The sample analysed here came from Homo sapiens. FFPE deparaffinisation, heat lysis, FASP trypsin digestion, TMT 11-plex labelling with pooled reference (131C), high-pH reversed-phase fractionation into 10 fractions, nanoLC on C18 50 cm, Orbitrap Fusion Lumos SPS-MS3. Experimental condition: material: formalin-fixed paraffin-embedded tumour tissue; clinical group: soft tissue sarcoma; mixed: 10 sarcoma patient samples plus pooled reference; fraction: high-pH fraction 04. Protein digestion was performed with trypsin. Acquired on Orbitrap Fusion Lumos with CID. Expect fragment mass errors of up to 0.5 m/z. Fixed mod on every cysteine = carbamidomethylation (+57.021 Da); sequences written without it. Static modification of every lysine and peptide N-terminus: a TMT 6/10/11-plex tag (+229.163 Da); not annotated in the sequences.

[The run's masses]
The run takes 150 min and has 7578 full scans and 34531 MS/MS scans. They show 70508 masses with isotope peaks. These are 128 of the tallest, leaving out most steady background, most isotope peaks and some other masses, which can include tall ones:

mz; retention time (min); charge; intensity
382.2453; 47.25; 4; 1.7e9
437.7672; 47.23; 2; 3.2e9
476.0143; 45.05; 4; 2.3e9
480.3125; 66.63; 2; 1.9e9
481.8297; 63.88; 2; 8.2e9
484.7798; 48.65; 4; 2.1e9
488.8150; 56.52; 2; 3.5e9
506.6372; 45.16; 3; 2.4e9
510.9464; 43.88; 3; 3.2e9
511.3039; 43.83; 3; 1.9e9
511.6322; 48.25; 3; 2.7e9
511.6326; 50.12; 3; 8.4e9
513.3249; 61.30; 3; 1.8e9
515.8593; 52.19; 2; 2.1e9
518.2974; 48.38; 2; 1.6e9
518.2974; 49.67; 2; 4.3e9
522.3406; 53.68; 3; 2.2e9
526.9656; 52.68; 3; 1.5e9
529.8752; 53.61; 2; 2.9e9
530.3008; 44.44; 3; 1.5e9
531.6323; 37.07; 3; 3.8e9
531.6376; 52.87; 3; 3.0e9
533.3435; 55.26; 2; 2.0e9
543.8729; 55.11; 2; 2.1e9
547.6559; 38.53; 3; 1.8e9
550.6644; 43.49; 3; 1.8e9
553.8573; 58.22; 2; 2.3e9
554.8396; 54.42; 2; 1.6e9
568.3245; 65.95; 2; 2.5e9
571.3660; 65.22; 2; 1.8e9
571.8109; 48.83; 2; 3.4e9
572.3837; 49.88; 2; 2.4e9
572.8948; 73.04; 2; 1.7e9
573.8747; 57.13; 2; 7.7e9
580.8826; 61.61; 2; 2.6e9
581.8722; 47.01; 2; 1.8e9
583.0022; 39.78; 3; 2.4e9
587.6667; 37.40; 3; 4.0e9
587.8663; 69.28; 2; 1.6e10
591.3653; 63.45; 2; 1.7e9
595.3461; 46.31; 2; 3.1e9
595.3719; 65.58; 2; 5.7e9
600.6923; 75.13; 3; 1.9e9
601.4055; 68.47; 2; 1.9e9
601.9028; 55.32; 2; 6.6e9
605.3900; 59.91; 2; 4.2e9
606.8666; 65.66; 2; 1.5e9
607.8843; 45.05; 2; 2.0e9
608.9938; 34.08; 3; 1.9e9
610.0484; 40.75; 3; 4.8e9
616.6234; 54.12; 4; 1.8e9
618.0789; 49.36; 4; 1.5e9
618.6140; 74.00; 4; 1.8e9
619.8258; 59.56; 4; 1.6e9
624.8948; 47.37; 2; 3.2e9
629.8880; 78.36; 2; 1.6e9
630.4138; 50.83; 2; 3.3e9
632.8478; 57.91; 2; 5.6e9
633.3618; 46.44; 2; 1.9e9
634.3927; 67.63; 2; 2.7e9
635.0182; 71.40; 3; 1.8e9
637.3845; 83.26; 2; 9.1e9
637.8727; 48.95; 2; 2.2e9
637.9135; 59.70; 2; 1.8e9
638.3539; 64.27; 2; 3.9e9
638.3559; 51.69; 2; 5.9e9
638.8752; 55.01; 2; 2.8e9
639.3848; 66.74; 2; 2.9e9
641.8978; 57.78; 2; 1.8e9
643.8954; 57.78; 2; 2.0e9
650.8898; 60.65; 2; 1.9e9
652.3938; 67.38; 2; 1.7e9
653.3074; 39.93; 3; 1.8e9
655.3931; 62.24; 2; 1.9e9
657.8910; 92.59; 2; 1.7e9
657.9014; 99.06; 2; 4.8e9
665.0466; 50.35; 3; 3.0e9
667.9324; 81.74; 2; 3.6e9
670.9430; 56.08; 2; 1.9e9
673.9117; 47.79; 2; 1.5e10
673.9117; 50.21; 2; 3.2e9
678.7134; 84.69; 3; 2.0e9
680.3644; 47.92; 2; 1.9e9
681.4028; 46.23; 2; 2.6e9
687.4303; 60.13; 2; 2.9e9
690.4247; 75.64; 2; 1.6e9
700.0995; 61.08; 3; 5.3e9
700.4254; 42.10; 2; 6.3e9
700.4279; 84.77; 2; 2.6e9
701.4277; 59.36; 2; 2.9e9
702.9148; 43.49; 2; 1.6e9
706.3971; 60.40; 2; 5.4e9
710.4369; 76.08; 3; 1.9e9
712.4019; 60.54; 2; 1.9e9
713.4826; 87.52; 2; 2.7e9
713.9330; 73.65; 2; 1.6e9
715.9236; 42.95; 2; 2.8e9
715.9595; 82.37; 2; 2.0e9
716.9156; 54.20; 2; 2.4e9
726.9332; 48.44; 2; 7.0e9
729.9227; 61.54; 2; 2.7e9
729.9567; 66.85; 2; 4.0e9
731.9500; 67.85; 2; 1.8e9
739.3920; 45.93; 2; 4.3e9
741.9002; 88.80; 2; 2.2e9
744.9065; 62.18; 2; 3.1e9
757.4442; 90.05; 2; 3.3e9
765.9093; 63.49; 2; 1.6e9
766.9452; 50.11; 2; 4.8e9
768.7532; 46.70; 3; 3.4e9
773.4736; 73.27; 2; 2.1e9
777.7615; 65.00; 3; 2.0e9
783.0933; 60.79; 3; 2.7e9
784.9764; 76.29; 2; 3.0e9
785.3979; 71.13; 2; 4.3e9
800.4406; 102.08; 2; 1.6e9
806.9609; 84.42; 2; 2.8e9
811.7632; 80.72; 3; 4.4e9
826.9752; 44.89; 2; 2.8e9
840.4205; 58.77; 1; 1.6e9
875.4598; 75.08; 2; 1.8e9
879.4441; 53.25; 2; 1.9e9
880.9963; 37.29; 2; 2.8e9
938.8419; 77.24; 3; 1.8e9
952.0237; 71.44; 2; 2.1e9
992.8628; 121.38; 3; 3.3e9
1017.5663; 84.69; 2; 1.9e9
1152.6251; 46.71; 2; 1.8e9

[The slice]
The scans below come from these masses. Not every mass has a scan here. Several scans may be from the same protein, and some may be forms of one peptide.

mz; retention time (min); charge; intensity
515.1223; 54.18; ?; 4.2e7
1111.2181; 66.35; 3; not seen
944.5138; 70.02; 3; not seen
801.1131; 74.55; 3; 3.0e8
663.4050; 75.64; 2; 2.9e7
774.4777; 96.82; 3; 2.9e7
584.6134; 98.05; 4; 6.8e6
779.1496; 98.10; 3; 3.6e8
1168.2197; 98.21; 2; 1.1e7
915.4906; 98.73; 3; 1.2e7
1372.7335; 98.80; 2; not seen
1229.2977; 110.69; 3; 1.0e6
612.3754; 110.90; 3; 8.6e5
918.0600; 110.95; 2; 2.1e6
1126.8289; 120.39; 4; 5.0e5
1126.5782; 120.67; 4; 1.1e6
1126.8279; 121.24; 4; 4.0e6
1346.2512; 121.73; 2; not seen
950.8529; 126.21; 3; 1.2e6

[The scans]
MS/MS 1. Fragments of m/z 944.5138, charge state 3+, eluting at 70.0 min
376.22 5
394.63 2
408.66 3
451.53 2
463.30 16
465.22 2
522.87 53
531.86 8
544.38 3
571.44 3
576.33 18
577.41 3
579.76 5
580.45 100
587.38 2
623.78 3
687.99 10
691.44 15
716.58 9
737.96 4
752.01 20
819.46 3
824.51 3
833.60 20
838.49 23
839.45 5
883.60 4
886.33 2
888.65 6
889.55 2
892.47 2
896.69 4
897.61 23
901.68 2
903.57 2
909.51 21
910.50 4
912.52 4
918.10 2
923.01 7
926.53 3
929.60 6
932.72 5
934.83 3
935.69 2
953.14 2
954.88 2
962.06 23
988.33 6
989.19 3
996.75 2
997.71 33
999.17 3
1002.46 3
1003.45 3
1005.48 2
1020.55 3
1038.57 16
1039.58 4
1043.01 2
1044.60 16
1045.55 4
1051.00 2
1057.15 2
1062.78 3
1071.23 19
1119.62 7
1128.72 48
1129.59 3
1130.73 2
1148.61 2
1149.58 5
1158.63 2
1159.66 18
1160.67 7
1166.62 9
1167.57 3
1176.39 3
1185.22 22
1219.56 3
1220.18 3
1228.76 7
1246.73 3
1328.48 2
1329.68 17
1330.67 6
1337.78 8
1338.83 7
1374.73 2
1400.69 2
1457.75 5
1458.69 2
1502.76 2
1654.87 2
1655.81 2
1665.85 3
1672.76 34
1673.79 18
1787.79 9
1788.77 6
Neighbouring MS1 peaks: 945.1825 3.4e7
Suggested sequence: KQTIDN[+0.9840]SQGAYQEAFDISK (confidence 95%)
Peak labels:
m/z 376.22: y1
m/z 463.30: y2
m/z 576.33: y3
m/z 691.44: y4
m/z 838.49: y5
m/z 909.51: y6
m/z 1038.57: y7
m/z 1166.62: y8
m/z 1329.68: y9
m/z 1400.69: y10
m/z 1457.75: y11
m/z 1672.76: y13
m/z 1787.79: y14
m/z 587.38: b1
m/z 929.60: b4
m/z 1044.60: b5
m/z 522.87: b5++
m/z 1159.66: b6
m/z 580.45: b6++
m/z 1246.73: b7
m/z 1374.73: b8
m/z 687.99: b8++
m/z 716.58: b9++
m/z 1502.76: b10
m/z 752.01: b10++
m/z 1665.85: b11
m/z 833.60: b11++
m/z 897.61: b12++
m/z 962.06: b13++
m/z 997.71: b14++
m/z 1071.23: b15++
m/z 1128.72: b16++
m/z 1185.22: b17++
m/z 892.47: y6-NH3
m/z 1020.55: y7-H2O
m/z 1148.61: y8-H2O
m/z 1149.58: y8-NH3
m/z 1654.87: y13-H2O
m/z 577.41: y3 isotope
m/z 839.45: y5 isotope
m/z 910.50: y6 isotope
m/z 1039.58: y7 isotope
m/z 1045.55: b5 isotope
m/z 1160.67: b6 isotope
m/z 1167.57: y8 isotope
m/z 1330.67: y9 isotope
m/z 1458.69: y11 isotope
m/z 1655.81: y13-H2O isotope
m/z 1673.79: y13 isotope
m/z 1788.77: y14 isotope

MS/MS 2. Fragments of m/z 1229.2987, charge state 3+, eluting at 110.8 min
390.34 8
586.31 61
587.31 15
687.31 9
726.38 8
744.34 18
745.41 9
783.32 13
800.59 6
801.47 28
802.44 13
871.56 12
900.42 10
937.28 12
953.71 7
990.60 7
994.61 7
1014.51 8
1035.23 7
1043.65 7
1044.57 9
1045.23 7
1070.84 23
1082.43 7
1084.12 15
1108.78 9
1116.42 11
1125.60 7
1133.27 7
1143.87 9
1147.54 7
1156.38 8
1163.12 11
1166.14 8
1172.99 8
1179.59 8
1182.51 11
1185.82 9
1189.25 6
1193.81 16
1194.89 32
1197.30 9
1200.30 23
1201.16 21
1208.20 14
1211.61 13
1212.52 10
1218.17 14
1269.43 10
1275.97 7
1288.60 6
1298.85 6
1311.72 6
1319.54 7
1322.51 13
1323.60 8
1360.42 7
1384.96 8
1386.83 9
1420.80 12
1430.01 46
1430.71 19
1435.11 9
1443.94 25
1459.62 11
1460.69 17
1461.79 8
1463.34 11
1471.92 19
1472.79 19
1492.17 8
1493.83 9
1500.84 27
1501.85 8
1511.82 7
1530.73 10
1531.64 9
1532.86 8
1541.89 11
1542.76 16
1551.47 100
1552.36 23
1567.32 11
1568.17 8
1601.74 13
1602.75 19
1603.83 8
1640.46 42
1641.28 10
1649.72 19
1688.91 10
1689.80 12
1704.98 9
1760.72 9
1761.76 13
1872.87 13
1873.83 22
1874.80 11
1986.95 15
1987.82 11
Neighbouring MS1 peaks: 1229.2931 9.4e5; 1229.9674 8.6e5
Suggested sequence: WQGAQSTQDEVAASAILTAQLDEELGGTPVQSR (confidence 90%)
Peak labels:
m/z 390.34: y3
m/z 586.31: y5
m/z 687.31: y6
m/z 744.34: y7
m/z 801.47: y8
m/z 1043.65: y10
m/z 1443.94: y28++
m/z 1116.42: b8
m/z 1360.42: b10
m/z 1459.62: b11
m/z 1530.73: b12
m/z 1601.74: b13
m/z 1688.91: b14
m/z 1872.87: b16
m/z 937.28: b16++
m/z 1143.87: b20++
m/z 1200.30: b21++
m/z 1322.51: b23++
m/z 1386.83: b24++
m/z 1471.92: b26++
m/z 726.38: y7-H2O
m/z 1511.82: y14-NH3
m/z 990.60: y19-H2O++
m/z 1035.23: b18-H2O++
m/z 1541.89: b28-H2O++
m/z 783.32: b5-NH3 or y8-H2O
m/z 587.31: y5 isotope
m/z 745.41: y7 isotope
m/z 802.44: y8 isotope
m/z 1531.64: b12 isotope
m/z 1689.80: b14 isotope

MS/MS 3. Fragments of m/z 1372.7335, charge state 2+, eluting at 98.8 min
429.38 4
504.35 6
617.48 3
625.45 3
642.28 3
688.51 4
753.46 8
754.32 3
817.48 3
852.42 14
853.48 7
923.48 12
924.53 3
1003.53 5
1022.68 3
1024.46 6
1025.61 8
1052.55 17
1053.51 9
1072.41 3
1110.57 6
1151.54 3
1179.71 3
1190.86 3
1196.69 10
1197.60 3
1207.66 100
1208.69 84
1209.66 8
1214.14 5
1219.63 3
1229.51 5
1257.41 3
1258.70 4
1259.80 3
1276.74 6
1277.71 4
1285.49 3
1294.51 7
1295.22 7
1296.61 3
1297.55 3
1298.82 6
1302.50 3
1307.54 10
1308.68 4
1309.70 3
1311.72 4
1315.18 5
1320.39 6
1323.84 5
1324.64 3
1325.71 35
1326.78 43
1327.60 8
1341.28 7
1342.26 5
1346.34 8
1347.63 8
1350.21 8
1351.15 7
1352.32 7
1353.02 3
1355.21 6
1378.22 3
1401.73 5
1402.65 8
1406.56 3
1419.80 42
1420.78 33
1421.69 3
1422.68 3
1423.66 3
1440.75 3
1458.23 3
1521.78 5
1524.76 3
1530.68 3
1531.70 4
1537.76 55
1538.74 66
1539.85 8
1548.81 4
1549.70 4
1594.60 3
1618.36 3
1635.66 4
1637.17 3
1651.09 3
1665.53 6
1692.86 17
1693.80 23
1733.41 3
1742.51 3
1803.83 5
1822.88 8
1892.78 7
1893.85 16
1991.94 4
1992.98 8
Suggested sequence: no peptide assigned

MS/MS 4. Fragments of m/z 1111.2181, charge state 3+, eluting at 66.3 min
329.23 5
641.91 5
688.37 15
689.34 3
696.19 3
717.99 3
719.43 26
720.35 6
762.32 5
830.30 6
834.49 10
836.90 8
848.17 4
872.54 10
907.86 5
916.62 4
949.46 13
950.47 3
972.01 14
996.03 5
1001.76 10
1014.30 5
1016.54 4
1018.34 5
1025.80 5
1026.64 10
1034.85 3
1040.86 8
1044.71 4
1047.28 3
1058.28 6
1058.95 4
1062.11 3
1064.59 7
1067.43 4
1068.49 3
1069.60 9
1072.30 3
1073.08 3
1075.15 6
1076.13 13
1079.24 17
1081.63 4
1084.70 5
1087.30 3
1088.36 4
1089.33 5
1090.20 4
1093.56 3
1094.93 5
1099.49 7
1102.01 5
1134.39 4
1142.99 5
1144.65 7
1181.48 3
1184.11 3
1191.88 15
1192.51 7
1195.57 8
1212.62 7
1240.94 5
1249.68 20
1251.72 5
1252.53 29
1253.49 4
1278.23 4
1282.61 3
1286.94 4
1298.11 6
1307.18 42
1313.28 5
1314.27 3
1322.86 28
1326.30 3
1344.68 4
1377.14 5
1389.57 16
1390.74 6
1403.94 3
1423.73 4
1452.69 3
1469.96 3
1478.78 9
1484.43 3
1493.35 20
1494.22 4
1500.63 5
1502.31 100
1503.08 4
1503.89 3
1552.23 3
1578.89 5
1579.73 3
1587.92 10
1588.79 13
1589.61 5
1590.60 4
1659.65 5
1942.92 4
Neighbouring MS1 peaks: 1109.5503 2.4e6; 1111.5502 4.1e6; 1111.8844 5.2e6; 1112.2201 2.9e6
Suggested sequence: VPFDAATLHTSTAMAAQHGMDDDGTGQK (confidence 99%)
Peak labels:
m/z 719.43: y5
m/z 834.49: y6
m/z 949.46: y7
m/z 1064.59: y8
m/z 1195.57: y9
m/z 1252.53: y10
m/z 1389.57: y11
m/z 1588.79: y13
m/z 1076.13: y19++
m/z 1144.65: y20++
m/z 1251.72: y22++
m/z 1322.86: y24++
m/z 1502.31: y27++
m/z 1001.76: y27+++
m/z 329.23: b1
m/z 688.37: b4
m/z 1044.71: b8
m/z 1282.61: b10
m/z 641.91: b10++
m/z 836.90: b14++
m/z 872.54: b15++
m/z 1942.92: b17
m/z 972.01: b17++
m/z 1040.86: b18++
m/z 1249.68: b22++
m/z 1307.18: b23++
m/z 1478.78: b27++
m/z 1500.63: y12-NH3
m/z 1493.35: y27-H2O++
m/z 1026.64: b8-H2O
m/z 1191.88: b21++ or y21-H2O++
m/z 689.34: b4 isotope
m/z 720.35: y5 isotope
m/z 950.47: y7 isotope
m/z 1253.49: y10 isotope
m/z 1390.74: y11 isotope
m/z 1589.61: y13 isotope

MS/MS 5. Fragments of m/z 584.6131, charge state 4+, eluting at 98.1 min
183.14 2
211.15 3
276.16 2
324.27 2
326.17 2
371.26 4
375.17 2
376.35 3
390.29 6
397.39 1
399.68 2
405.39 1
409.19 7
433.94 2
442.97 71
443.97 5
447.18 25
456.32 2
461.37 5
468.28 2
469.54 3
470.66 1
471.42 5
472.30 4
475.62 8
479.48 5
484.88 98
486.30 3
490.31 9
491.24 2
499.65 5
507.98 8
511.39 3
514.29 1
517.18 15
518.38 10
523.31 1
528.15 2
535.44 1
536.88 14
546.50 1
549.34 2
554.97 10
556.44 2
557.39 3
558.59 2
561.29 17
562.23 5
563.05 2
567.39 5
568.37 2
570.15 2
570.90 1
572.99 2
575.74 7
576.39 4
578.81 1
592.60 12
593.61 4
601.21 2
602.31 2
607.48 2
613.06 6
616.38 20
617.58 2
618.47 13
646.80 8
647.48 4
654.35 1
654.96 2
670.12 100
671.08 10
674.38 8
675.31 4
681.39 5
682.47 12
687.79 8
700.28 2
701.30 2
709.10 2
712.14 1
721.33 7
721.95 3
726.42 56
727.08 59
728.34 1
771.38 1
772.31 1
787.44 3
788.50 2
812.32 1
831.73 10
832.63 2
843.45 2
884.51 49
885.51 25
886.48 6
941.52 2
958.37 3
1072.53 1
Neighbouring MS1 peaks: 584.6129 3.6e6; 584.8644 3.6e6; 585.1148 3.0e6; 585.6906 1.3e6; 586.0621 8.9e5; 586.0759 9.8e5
Suggested sequence: KE[+14.0157]GGLGPLNIPLLADVTR (confidence 80%)
Peak labels:
m/z 490.31: y4
m/z 561.29: y5
m/z 674.38: y6
m/z 884.51: y8
m/z 442.97: y8++
m/z 670.12: b9++
m/z 726.42: b10++
m/z 831.73: b12++
m/z 491.24: y4 isotope
m/z 562.23: y5 isotope
m/z 675.31: y6 isotope
m/z 885.51: y8 isotope

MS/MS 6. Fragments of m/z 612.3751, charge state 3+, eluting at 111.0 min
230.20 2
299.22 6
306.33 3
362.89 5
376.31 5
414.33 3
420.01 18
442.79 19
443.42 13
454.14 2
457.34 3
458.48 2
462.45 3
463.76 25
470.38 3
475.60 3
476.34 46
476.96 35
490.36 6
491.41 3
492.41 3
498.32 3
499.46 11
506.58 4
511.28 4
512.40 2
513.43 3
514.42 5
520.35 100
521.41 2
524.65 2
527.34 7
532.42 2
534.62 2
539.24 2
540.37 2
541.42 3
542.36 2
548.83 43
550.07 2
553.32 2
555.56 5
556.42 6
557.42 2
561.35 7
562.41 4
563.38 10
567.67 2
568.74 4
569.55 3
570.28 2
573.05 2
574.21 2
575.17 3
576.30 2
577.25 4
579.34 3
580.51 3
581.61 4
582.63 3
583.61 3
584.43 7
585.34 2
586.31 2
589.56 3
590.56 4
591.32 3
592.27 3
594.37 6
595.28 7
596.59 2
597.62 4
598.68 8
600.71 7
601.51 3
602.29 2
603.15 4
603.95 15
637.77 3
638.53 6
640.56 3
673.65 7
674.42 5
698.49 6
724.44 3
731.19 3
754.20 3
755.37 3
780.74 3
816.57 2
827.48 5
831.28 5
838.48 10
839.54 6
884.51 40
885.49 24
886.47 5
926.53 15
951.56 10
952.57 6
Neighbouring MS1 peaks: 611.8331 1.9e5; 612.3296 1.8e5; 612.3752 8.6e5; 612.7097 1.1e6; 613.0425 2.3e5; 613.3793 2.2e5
Suggested sequence: GGLGPLNIPLLADVTR (confidence 90%)
Peak labels:
m/z 561.35: y5
m/z 884.51: y8
m/z 442.79: y8++
m/z 499.46: y9++
m/z 457.34: b3
m/z 724.44: b6
m/z 838.48: b7
m/z 420.01: b7++
m/z 951.56: b8
m/z 476.34: b8++
m/z 603.95: y11-H2O++
m/z 839.54: b7 isotope
m/z 885.49: y8 isotope
m/z 952.57: b8 isotope

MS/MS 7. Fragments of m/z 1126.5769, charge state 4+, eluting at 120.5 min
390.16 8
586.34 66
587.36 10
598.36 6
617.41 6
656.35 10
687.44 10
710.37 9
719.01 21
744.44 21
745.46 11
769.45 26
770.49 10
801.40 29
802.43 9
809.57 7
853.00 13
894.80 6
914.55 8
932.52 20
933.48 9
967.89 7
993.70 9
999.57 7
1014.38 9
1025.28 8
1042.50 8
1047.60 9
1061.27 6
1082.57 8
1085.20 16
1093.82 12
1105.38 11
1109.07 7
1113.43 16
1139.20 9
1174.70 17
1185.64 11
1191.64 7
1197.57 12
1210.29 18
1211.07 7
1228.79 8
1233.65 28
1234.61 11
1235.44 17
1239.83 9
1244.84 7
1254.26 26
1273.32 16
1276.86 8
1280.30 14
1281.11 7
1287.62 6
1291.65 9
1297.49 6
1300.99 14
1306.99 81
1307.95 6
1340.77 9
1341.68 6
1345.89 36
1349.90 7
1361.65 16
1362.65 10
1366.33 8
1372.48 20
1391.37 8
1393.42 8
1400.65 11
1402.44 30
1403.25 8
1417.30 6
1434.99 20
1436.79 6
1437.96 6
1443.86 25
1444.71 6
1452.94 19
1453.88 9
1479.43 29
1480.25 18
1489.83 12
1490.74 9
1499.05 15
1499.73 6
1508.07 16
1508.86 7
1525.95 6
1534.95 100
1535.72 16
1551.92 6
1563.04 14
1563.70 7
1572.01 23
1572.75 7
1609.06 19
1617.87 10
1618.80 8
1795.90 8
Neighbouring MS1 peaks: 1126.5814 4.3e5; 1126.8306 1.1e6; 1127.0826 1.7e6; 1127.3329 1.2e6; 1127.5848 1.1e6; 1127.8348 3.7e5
Compared with scan 2, the neutral mass is about 817.40 Da heavier. Shared peaks include that scan's y3, y5, y6, y7 and y8. Moved by the same mass, divided by the ion's charge: scan 2's b16++ to 1345.89 (b23++ here), b21++ to 1609.06 (b28++ here).
Suggested sequence: QGQIIYN[+0.9840]WQGAQSTQDEVAASAILTAQLDEELGGTPVQSR (confidence 80%) or Q[+0.9840]GQIIYNWQGAQSTQDEVAASAILTAQLDEELGGTPVQSR (confidence 5%)
Peak labels (best match):
m/z 390.16: y3
m/z 586.34: y5
m/z 687.44: y6
m/z 744.44: y7
m/z 801.40: y8
m/z 1287.62: y12
m/z 1400.65: y13
m/z 999.57: y19++
m/z 1349.90: y26++
m/z 1508.07: y29++
m/z 1572.01: y31++
m/z 656.35: b4
m/z 769.45: b5
m/z 932.52: b6
m/z 1047.60: b7
m/z 1233.65: b8
m/z 1361.65: b9
m/z 1489.83: b11
m/z 1617.87: b12
m/z 1139.20: b18++
m/z 1210.29: b20++
m/z 1345.89: b23++
m/z 1402.44: b24++
m/z 1452.94: b25++
m/z 1609.06: b28++
m/z 1340.77: y26-H2O++
m/z 1391.37: y27-H2O++
m/z 1280.30: b22-H2O++
m/z 1393.42: b24-H2O++
m/z 1479.43: b26-H2O++
m/z 914.55: y9 or b6-H2O
m/z 1443.86: y28++ or b25-H2O++
m/z 587.36: y5 isotope
m/z 745.46: y7 isotope
m/z 770.49: b5 isotope
m/z 802.43: y8 isotope
m/z 933.48: b6 isotope
m/z 1234.61: b8 isotope
m/z 1362.65: b9 isotope
m/z 1490.74: b11 isotope
m/z 1618.80: b12 isotope

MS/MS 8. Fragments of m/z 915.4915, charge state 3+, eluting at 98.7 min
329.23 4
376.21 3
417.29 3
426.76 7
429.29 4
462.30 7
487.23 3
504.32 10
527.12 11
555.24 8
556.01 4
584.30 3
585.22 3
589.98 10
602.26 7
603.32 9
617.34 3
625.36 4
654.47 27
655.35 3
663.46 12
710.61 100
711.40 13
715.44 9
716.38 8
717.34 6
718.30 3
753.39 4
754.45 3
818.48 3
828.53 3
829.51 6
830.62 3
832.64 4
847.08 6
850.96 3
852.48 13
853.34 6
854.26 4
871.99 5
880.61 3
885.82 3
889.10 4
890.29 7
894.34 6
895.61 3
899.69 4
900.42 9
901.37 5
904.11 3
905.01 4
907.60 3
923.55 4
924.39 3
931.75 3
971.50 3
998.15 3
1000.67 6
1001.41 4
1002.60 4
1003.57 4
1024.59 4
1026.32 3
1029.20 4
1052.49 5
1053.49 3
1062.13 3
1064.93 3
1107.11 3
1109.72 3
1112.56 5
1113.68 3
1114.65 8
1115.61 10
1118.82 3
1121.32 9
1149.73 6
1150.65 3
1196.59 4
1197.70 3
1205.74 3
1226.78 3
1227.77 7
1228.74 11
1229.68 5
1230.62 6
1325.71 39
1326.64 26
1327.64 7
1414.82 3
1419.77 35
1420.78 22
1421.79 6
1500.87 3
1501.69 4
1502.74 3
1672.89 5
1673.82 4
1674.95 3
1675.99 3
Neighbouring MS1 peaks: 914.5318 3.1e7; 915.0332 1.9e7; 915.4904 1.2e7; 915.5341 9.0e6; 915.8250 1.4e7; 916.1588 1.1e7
Suggested sequence: not identified

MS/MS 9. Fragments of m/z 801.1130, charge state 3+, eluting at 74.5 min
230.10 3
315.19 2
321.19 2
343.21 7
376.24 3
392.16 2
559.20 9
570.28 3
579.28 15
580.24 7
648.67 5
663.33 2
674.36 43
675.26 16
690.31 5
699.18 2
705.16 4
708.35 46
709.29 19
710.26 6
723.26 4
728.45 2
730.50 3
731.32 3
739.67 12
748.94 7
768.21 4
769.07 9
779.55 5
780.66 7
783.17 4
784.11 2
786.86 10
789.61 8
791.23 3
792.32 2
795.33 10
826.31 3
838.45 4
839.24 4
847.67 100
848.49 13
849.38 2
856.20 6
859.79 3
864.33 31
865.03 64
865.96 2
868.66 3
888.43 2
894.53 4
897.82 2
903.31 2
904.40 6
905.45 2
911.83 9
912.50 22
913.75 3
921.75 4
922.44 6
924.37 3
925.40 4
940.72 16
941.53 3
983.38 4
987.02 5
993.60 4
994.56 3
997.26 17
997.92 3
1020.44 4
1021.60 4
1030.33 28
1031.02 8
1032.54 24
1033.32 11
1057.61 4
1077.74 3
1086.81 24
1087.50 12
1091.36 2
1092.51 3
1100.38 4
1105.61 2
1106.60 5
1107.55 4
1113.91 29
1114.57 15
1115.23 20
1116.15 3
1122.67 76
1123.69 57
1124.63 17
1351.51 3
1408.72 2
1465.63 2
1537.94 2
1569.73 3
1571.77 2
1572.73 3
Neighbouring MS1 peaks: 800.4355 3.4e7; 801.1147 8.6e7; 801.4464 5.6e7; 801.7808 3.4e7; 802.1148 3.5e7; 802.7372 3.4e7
Suggested sequence: no confident match

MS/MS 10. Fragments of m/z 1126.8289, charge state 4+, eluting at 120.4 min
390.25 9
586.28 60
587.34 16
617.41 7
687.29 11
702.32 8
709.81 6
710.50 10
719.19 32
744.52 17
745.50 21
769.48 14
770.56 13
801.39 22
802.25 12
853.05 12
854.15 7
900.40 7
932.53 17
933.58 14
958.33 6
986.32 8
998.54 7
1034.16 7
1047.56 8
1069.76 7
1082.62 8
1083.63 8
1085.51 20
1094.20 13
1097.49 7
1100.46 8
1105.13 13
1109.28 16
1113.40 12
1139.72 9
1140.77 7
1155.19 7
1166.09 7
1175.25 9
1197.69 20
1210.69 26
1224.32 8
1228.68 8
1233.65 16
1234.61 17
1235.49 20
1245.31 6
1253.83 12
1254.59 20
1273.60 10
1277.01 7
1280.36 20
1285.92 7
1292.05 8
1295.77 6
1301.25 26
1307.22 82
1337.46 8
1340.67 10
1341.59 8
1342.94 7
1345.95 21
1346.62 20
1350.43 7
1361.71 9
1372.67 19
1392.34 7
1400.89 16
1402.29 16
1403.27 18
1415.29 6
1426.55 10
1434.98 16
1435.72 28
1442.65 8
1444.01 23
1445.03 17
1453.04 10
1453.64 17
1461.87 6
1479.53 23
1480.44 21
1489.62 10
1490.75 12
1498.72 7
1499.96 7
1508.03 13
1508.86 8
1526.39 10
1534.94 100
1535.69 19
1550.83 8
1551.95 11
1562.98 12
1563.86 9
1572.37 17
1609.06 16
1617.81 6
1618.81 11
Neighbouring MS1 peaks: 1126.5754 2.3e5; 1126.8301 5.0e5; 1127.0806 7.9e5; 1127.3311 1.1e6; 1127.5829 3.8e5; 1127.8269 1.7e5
Suggested sequence: QGQIIYN[+0.9840]WQGAQSTQDEVAASAILTAQLDEELGGTPVQSR as its M+1 isotope (confidence 85%)
Peak labels:
m/z 390.25: y3
m/z 586.28: y5
m/z 687.29: y6
m/z 744.52: y7
m/z 801.39: y8
m/z 1285.92: y25++
m/z 1508.03: y29++
m/z 769.48: b5
m/z 932.53: b6
m/z 1047.56: b7
m/z 1233.65: b8
m/z 1361.71: b9
m/z 1489.62: b11
m/z 1617.81: b12
m/z 1253.83: b21++
m/z 1345.95: b23++
m/z 1402.29: b24++
m/z 1453.04: b25++
m/z 1609.06: b28++
m/z 1034.16: y20-H2O++
m/z 1498.72: y29-H2O++
m/z 1444.01: y28++ or b25-H2O++
m/z 587.34: y5 isotope
m/z 802.25: y8 isotope

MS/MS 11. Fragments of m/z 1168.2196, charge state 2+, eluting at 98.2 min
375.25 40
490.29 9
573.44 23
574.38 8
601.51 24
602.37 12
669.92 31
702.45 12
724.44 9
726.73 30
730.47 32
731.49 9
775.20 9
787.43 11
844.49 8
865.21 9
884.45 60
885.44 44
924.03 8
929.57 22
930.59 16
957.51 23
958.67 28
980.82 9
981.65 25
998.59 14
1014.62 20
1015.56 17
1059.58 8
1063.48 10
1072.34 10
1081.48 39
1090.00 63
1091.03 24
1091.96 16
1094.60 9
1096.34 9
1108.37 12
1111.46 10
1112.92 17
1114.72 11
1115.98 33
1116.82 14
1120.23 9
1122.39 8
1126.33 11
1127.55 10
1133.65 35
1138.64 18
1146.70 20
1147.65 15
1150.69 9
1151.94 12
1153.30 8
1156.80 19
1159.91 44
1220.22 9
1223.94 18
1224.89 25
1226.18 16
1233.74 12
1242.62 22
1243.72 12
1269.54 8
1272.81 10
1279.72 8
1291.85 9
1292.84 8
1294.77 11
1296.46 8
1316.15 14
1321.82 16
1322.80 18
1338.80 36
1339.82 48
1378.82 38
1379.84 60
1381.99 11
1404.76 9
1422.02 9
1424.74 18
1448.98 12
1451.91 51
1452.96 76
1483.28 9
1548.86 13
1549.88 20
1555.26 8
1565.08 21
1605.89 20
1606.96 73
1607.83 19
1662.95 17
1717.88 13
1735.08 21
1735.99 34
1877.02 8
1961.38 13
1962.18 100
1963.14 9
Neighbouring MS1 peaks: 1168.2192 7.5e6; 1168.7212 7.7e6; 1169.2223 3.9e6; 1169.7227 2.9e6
Against scan 6, the neutral mass is about 500.32 Da heavier. Recurring here: scan 6's y8. Moved by the same mass, divided by the ion's charge: that scan's b3 to 957.51 (b5 here), b7 to 1338.80 (b9 here), b7++ to 669.92 (b9++ here), b8 to 1451.91 (b10 here), b8++ to 726.73 (b10++ here).
Suggested sequence: KE[+14.0157]GGLGPLNIPLLADVTR (confidence 90%)
Peak labels:
m/z 375.25: y3
m/z 490.29: y4
m/z 884.45: y8
m/z 1321.82: y12
m/z 1378.82: y13
m/z 1605.89: y16
m/z 730.47: b2
m/z 844.49: b4
m/z 957.51: b5
m/z 1014.62: b6
m/z 1338.80: b9
m/z 669.92: b9++
m/z 1451.91: b10
m/z 726.73: b10++
m/z 924.03: b14++
m/z 702.45: a2
m/z 929.57: a5
m/z 775.20: y15++ or b11++
m/z 787.43: y7 or b3
m/z 1094.60: b7-NH3 or y10-NH3
m/z 1224.89: b8 or y11
m/z 1548.86: y15 or b11
m/z 731.49: b2 isotope

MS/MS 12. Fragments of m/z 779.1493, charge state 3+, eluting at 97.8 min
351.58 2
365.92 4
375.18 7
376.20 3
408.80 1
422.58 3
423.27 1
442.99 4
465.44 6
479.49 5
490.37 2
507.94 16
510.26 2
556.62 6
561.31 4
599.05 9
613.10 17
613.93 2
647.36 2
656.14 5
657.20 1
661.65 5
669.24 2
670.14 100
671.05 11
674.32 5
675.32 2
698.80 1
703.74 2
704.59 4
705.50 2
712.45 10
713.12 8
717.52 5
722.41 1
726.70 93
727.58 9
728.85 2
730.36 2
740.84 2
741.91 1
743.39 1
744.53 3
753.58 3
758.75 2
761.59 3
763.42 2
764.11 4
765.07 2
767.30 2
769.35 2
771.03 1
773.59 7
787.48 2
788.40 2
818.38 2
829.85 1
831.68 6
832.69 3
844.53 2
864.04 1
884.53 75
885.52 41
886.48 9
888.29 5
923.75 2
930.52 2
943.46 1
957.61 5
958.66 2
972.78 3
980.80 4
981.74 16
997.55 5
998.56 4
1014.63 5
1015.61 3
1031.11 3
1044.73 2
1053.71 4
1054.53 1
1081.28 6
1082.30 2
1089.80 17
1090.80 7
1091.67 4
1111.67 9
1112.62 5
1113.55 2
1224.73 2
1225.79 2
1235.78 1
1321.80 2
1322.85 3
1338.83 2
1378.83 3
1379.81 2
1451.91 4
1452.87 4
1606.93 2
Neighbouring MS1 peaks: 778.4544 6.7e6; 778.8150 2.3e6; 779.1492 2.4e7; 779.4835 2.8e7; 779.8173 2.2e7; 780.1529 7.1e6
Same neutral mass as scan 11, at another charge and at about the same time. Recurring here: scan 11's b9, b9++, b10, b10++, y3, y8, y12 and y13.
Suggested sequence: KE[+14.0157]GGLGPLNIPLLADVTR (confidence 90%)
Peak labels:
m/z 375.18: y3
m/z 561.31: y5
m/z 674.32: y6
m/z 884.53: y8
m/z 1321.80: y12
m/z 1378.83: y13
m/z 844.53: b4
m/z 957.61: b5
m/z 1014.63: b6
m/z 507.94: b6++
m/z 1338.83: b9
m/z 670.14: b9++
m/z 1451.91: b10
m/z 726.70: b10++
m/z 831.68: b12++
m/z 888.29: b13++
m/z 1081.28: b17++
m/z 712.45: b2-H2O
m/z 613.10: y11++ or b8++
m/z 1111.67: y10 or b7
m/z 675.32: y6 isotope
m/z 885.52: y8 isotope
m/z 958.66: b5 isotope
m/z 1015.61: b6 isotope
m/z 1379.81: y13 isotope
m/z 1452.87: b10 isotope

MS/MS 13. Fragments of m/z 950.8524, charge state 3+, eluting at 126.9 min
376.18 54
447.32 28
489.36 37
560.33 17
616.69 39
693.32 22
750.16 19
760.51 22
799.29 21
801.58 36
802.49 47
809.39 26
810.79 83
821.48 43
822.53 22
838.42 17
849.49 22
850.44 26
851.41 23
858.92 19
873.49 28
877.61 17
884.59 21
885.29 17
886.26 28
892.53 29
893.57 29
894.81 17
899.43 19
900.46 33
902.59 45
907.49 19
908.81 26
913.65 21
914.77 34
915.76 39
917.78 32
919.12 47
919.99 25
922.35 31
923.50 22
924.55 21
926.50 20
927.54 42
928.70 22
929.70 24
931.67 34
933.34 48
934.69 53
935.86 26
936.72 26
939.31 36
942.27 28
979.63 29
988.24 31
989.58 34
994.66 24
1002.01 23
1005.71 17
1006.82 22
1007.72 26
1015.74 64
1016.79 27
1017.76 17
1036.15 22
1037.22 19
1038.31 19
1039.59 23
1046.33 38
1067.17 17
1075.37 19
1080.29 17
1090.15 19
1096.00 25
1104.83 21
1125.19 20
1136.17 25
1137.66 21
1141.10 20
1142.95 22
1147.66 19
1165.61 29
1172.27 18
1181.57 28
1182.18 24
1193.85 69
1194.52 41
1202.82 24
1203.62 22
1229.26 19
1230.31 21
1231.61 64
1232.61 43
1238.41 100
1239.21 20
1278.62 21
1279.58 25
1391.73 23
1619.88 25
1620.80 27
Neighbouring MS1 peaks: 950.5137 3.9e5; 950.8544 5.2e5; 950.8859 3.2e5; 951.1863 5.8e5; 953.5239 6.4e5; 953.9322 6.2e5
Suggested sequence: FSVFYYEILNNPELACTLAK (confidence 99%)
Peak labels:
m/z 376.18: y1
m/z 447.32: y2
m/z 560.33: y3
m/z 821.48: y5
m/z 892.53: y6
m/z 1005.71: y7
m/z 1231.61: y9
m/z 989.58: y15++
m/z 1194.52: y18++
m/z 873.49: b5
m/z 1165.61: b7
m/z 1278.62: b8
m/z 1391.73: b9
m/z 1619.88: b11
m/z 810.79: b11++
m/z 858.92: b12++
m/z 1015.74: b15++
m/z 1202.82: b18++
m/z 1238.41: b19++
m/z 801.58: b11-H2O++
m/z 822.53: y5 isotope
m/z 1232.61: y9 isotope
m/z 1620.80: b11 isotope

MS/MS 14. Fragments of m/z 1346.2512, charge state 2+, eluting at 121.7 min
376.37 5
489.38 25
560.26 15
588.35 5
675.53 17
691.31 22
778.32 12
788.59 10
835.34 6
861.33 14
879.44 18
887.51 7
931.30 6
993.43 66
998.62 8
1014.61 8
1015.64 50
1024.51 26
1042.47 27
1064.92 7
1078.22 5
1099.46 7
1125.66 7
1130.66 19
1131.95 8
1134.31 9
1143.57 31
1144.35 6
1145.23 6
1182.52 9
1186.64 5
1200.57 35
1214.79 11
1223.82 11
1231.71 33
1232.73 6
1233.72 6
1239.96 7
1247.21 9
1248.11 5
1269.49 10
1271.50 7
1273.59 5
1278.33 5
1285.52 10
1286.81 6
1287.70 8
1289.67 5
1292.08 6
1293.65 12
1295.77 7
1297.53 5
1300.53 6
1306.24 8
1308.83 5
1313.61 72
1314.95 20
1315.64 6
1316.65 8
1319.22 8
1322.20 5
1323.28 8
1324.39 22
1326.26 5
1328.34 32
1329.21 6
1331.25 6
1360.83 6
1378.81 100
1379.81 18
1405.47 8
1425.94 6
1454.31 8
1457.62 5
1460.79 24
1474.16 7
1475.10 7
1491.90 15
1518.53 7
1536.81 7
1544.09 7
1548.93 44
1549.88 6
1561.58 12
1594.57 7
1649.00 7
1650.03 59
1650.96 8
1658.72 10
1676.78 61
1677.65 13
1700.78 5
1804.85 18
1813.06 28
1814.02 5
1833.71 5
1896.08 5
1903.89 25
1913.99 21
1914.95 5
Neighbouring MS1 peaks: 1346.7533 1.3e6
Suggested sequence: STAAMSTYTGIFTDQVLSVLK (confidence 99%)
Peak labels:
m/z 376.37: y1
m/z 489.38: y2
m/z 588.35: y3
m/z 675.53: y4
m/z 788.59: y5
m/z 887.51: y6
m/z 1015.64: y7
m/z 1130.66: y8
m/z 1231.71: y9
m/z 1378.81: y10
m/z 1491.90: y11
m/z 1548.93: y12
m/z 1650.03: y13
m/z 1813.06: y14
m/z 1913.99: y15
m/z 560.26: b4
m/z 691.31: b5
m/z 778.32: b6
m/z 879.44: b7
m/z 1042.47: b8
m/z 1143.57: b9
m/z 1200.57: b10
m/z 1313.61: b11
m/z 1460.79: b12
m/z 1676.78: b14
m/z 1804.85: b15
m/z 1903.89: b16
m/z 998.62: y7-NH3
m/z 1214.79: y9-NH3
m/z 1360.83: y10-H2O
m/z 1896.08: y15-H2O
m/z 861.33: b7-H2O
m/z 1024.51: b8-H2O
m/z 1125.66: b9-H2O
m/z 1182.52: b10-H2O
m/z 1295.77: b11-H2O
m/z 1658.72: b14-H2O
m/z 1232.73: y9 isotope
m/z 1379.81: y10 isotope
m/z 1549.88: y12 isotope
m/z 1650.96: y13 isotope
m/z 1677.65: b14 isotope
m/z 1814.02: y14 isotope
m/z 1914.95: y15 isotope

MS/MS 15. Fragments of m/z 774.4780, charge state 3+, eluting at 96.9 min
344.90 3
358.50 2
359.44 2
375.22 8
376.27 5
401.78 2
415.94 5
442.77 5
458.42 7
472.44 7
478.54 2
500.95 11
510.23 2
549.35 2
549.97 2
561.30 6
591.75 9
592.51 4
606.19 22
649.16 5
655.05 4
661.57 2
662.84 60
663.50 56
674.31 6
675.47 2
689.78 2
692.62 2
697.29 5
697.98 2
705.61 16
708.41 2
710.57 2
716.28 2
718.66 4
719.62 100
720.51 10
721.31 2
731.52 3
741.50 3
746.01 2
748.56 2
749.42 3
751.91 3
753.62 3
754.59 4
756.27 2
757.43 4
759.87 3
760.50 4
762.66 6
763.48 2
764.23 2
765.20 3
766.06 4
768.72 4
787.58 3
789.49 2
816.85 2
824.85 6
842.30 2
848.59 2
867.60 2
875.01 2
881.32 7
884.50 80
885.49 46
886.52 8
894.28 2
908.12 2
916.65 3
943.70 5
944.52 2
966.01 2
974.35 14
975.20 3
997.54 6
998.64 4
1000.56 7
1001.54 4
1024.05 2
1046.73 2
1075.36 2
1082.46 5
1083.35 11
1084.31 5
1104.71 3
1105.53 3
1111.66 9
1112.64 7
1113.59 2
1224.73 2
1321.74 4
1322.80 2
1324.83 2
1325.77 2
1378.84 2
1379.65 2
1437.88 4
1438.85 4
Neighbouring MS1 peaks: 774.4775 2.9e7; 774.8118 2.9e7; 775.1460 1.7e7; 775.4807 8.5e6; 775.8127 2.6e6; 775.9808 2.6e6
Compared with scan 11, the neutral mass is about 14.01 Da lighter. Recurring here: scan 11's y3, y8, y12 and y13. Moved by the same mass, divided by the ion's charge: scan 11's b5 to 943.70, b6 to 1000.56, b9 to 1324.83, b9++ to 662.84, b10 to 1437.88.
Suggested sequence: KEGGLGPLNIPLLADVTR (confidence 99%)
Peak labels:
m/z 375.22: y3
m/z 561.30: y5
m/z 674.31: y6
m/z 787.58: y7
m/z 884.50: y8
m/z 997.54: y9
m/z 1111.66: y10
m/z 1224.73: y11
m/z 1321.74: y12
m/z 1378.84: y13
m/z 943.70: b5
m/z 1000.56: b6
m/z 500.95: b6++
m/z 606.19: b8++
m/z 1324.83: b9
m/z 662.84: b9++
m/z 1437.88: b10
m/z 719.62: b10++
m/z 916.65: b14++
m/z 974.35: b15++
m/z 675.47: y6 isotope
m/z 885.49: y8 isotope
m/z 944.52: b5 isotope
m/z 998.64: y9 isotope
m/z 1001.54: b6 isotope
m/z 1112.64: y10 isotope
m/z 1322.80: y12 isotope
m/z 1379.65: y13 isotope
m/z 1438.85: b10 isotope

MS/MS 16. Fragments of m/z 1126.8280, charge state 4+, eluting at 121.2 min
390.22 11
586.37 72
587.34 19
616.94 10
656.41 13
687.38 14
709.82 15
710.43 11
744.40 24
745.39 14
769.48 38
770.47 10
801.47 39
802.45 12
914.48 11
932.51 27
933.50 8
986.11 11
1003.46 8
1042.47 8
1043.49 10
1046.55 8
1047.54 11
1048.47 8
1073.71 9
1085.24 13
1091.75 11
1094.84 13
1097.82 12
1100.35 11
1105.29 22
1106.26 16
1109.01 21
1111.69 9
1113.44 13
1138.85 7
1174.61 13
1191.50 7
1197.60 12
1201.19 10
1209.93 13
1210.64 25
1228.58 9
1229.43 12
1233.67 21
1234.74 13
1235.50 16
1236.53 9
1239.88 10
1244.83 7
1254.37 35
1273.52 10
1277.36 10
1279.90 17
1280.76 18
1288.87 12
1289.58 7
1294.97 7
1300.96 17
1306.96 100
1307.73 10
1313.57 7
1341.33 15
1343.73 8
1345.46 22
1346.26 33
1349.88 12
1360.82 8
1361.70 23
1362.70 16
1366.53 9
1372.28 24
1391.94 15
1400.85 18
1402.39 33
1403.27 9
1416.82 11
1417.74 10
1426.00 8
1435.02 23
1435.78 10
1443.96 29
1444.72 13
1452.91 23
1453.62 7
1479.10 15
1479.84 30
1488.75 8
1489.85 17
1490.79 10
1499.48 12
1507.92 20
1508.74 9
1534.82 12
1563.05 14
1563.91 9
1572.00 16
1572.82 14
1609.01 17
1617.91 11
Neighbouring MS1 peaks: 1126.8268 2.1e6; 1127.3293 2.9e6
Suggested sequence: QGQIIYN[+0.9840]WQGAQSTQDEVAASAILTAQLDEELGGTPVQSR as its M+1 isotope (confidence 85%)
Peak labels:
m/z 390.22: y3
m/z 586.37: y5
m/z 687.38: y6
m/z 744.40: y7
m/z 801.47: y8
m/z 914.48: y9
m/z 1043.49: y10
m/z 1349.88: y26++
m/z 1507.92: y29++
m/z 1572.00: y31++
m/z 656.41: b4
m/z 769.48: b5
m/z 932.51: b6
m/z 1047.54: b7
m/z 1233.67: b8
m/z 1361.70: b9
m/z 1489.85: b11
m/z 1617.91: b12
m/z 1289.58: b22++
m/z 1402.39: b24++
m/z 1452.91: b25++
m/z 1609.01: b28++
m/z 1343.73: b9-H2O
m/z 1244.83: b21-H2O++
m/z 1443.96: y28++ or b25-H2O++
m/z 587.34: y5 isotope
m/z 745.39: y7 isotope
m/z 770.47: b5 isotope
m/z 802.45: y8 isotope
m/z 933.50: b6 isotope
m/z 1048.47: b7 isotope
m/z 1234.74: b8 isotope
m/z 1362.70: b9 isotope
m/z 1490.79: b11 isotope

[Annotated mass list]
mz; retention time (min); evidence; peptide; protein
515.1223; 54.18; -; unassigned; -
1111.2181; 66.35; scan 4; VPFDAATLHTSTAMAAQHGMDDDGTGQK; GSN
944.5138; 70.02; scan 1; KQTIDN[+0.9840]SQGAYQEAFDISK; YWHAQ
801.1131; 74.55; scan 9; unassigned; -
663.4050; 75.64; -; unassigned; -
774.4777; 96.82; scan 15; KEGGLGPLNIPLLADVTR; PRDX2
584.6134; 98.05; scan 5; KE[+14.0157]GGLGPLNIPLLADVTR (uncertain); PRDX2, if the peptide is right
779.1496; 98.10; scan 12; KE[+14.0157]GGLGPLNIPLLADVTR; PRDX2
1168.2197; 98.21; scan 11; KE[+14.0157]GGLGPLNIPLLADVTR; PRDX2
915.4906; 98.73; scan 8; unassigned; -
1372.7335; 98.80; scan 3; unassigned; -
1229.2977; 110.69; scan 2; WQGAQSTQDEVAASAILTAQLDEELGGTPVQSR; GSN
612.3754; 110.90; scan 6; GGLGPLNIPLLADVTR; PRDX2
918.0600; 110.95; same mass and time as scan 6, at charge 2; GGLGPLNIPLLADVTR; PRDX2
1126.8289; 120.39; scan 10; QGQIIYN[+0.9840]WQGAQSTQDEVAASAILTAQLDEELGGTPVQSR as its M+1 isotope; GSN
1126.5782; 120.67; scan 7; QGQIIYN[+0.9840]WQGAQSTQDEVAASAILTAQLDEELGGTPVQSR (site uncertain); GSN
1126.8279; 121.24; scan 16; QGQIIYN[+0.9840]WQGAQSTQDEVAASAILTAQLDEELGGTPVQSR as its M+1 isotope; GSN
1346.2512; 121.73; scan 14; STAAMSTYTGIFTDQVLSVLK; APOC2
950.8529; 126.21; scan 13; FSVFYYEILNNPELACTLAK; YWHAQ

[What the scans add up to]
- Scans 1 and 13: 2 peptides of 14-3-3 protein theta (YWHAQ, P27348). These scans cover residues 139-157 and 174-193 of its 245 residues.
- Scans 2, 4, 7, 10 and 16: 3 peptides of Gelsolin (GSN, P06396). These scans cover residues 420-447 and 486-525 of its 782 residues.
- Scans 6, 11, 12 and 15: 2 peptides of Peroxiredoxin-2 (PRDX2, P32119). These scans cover residues 92-109 of its 198 residues. Scan 5 may belong here too.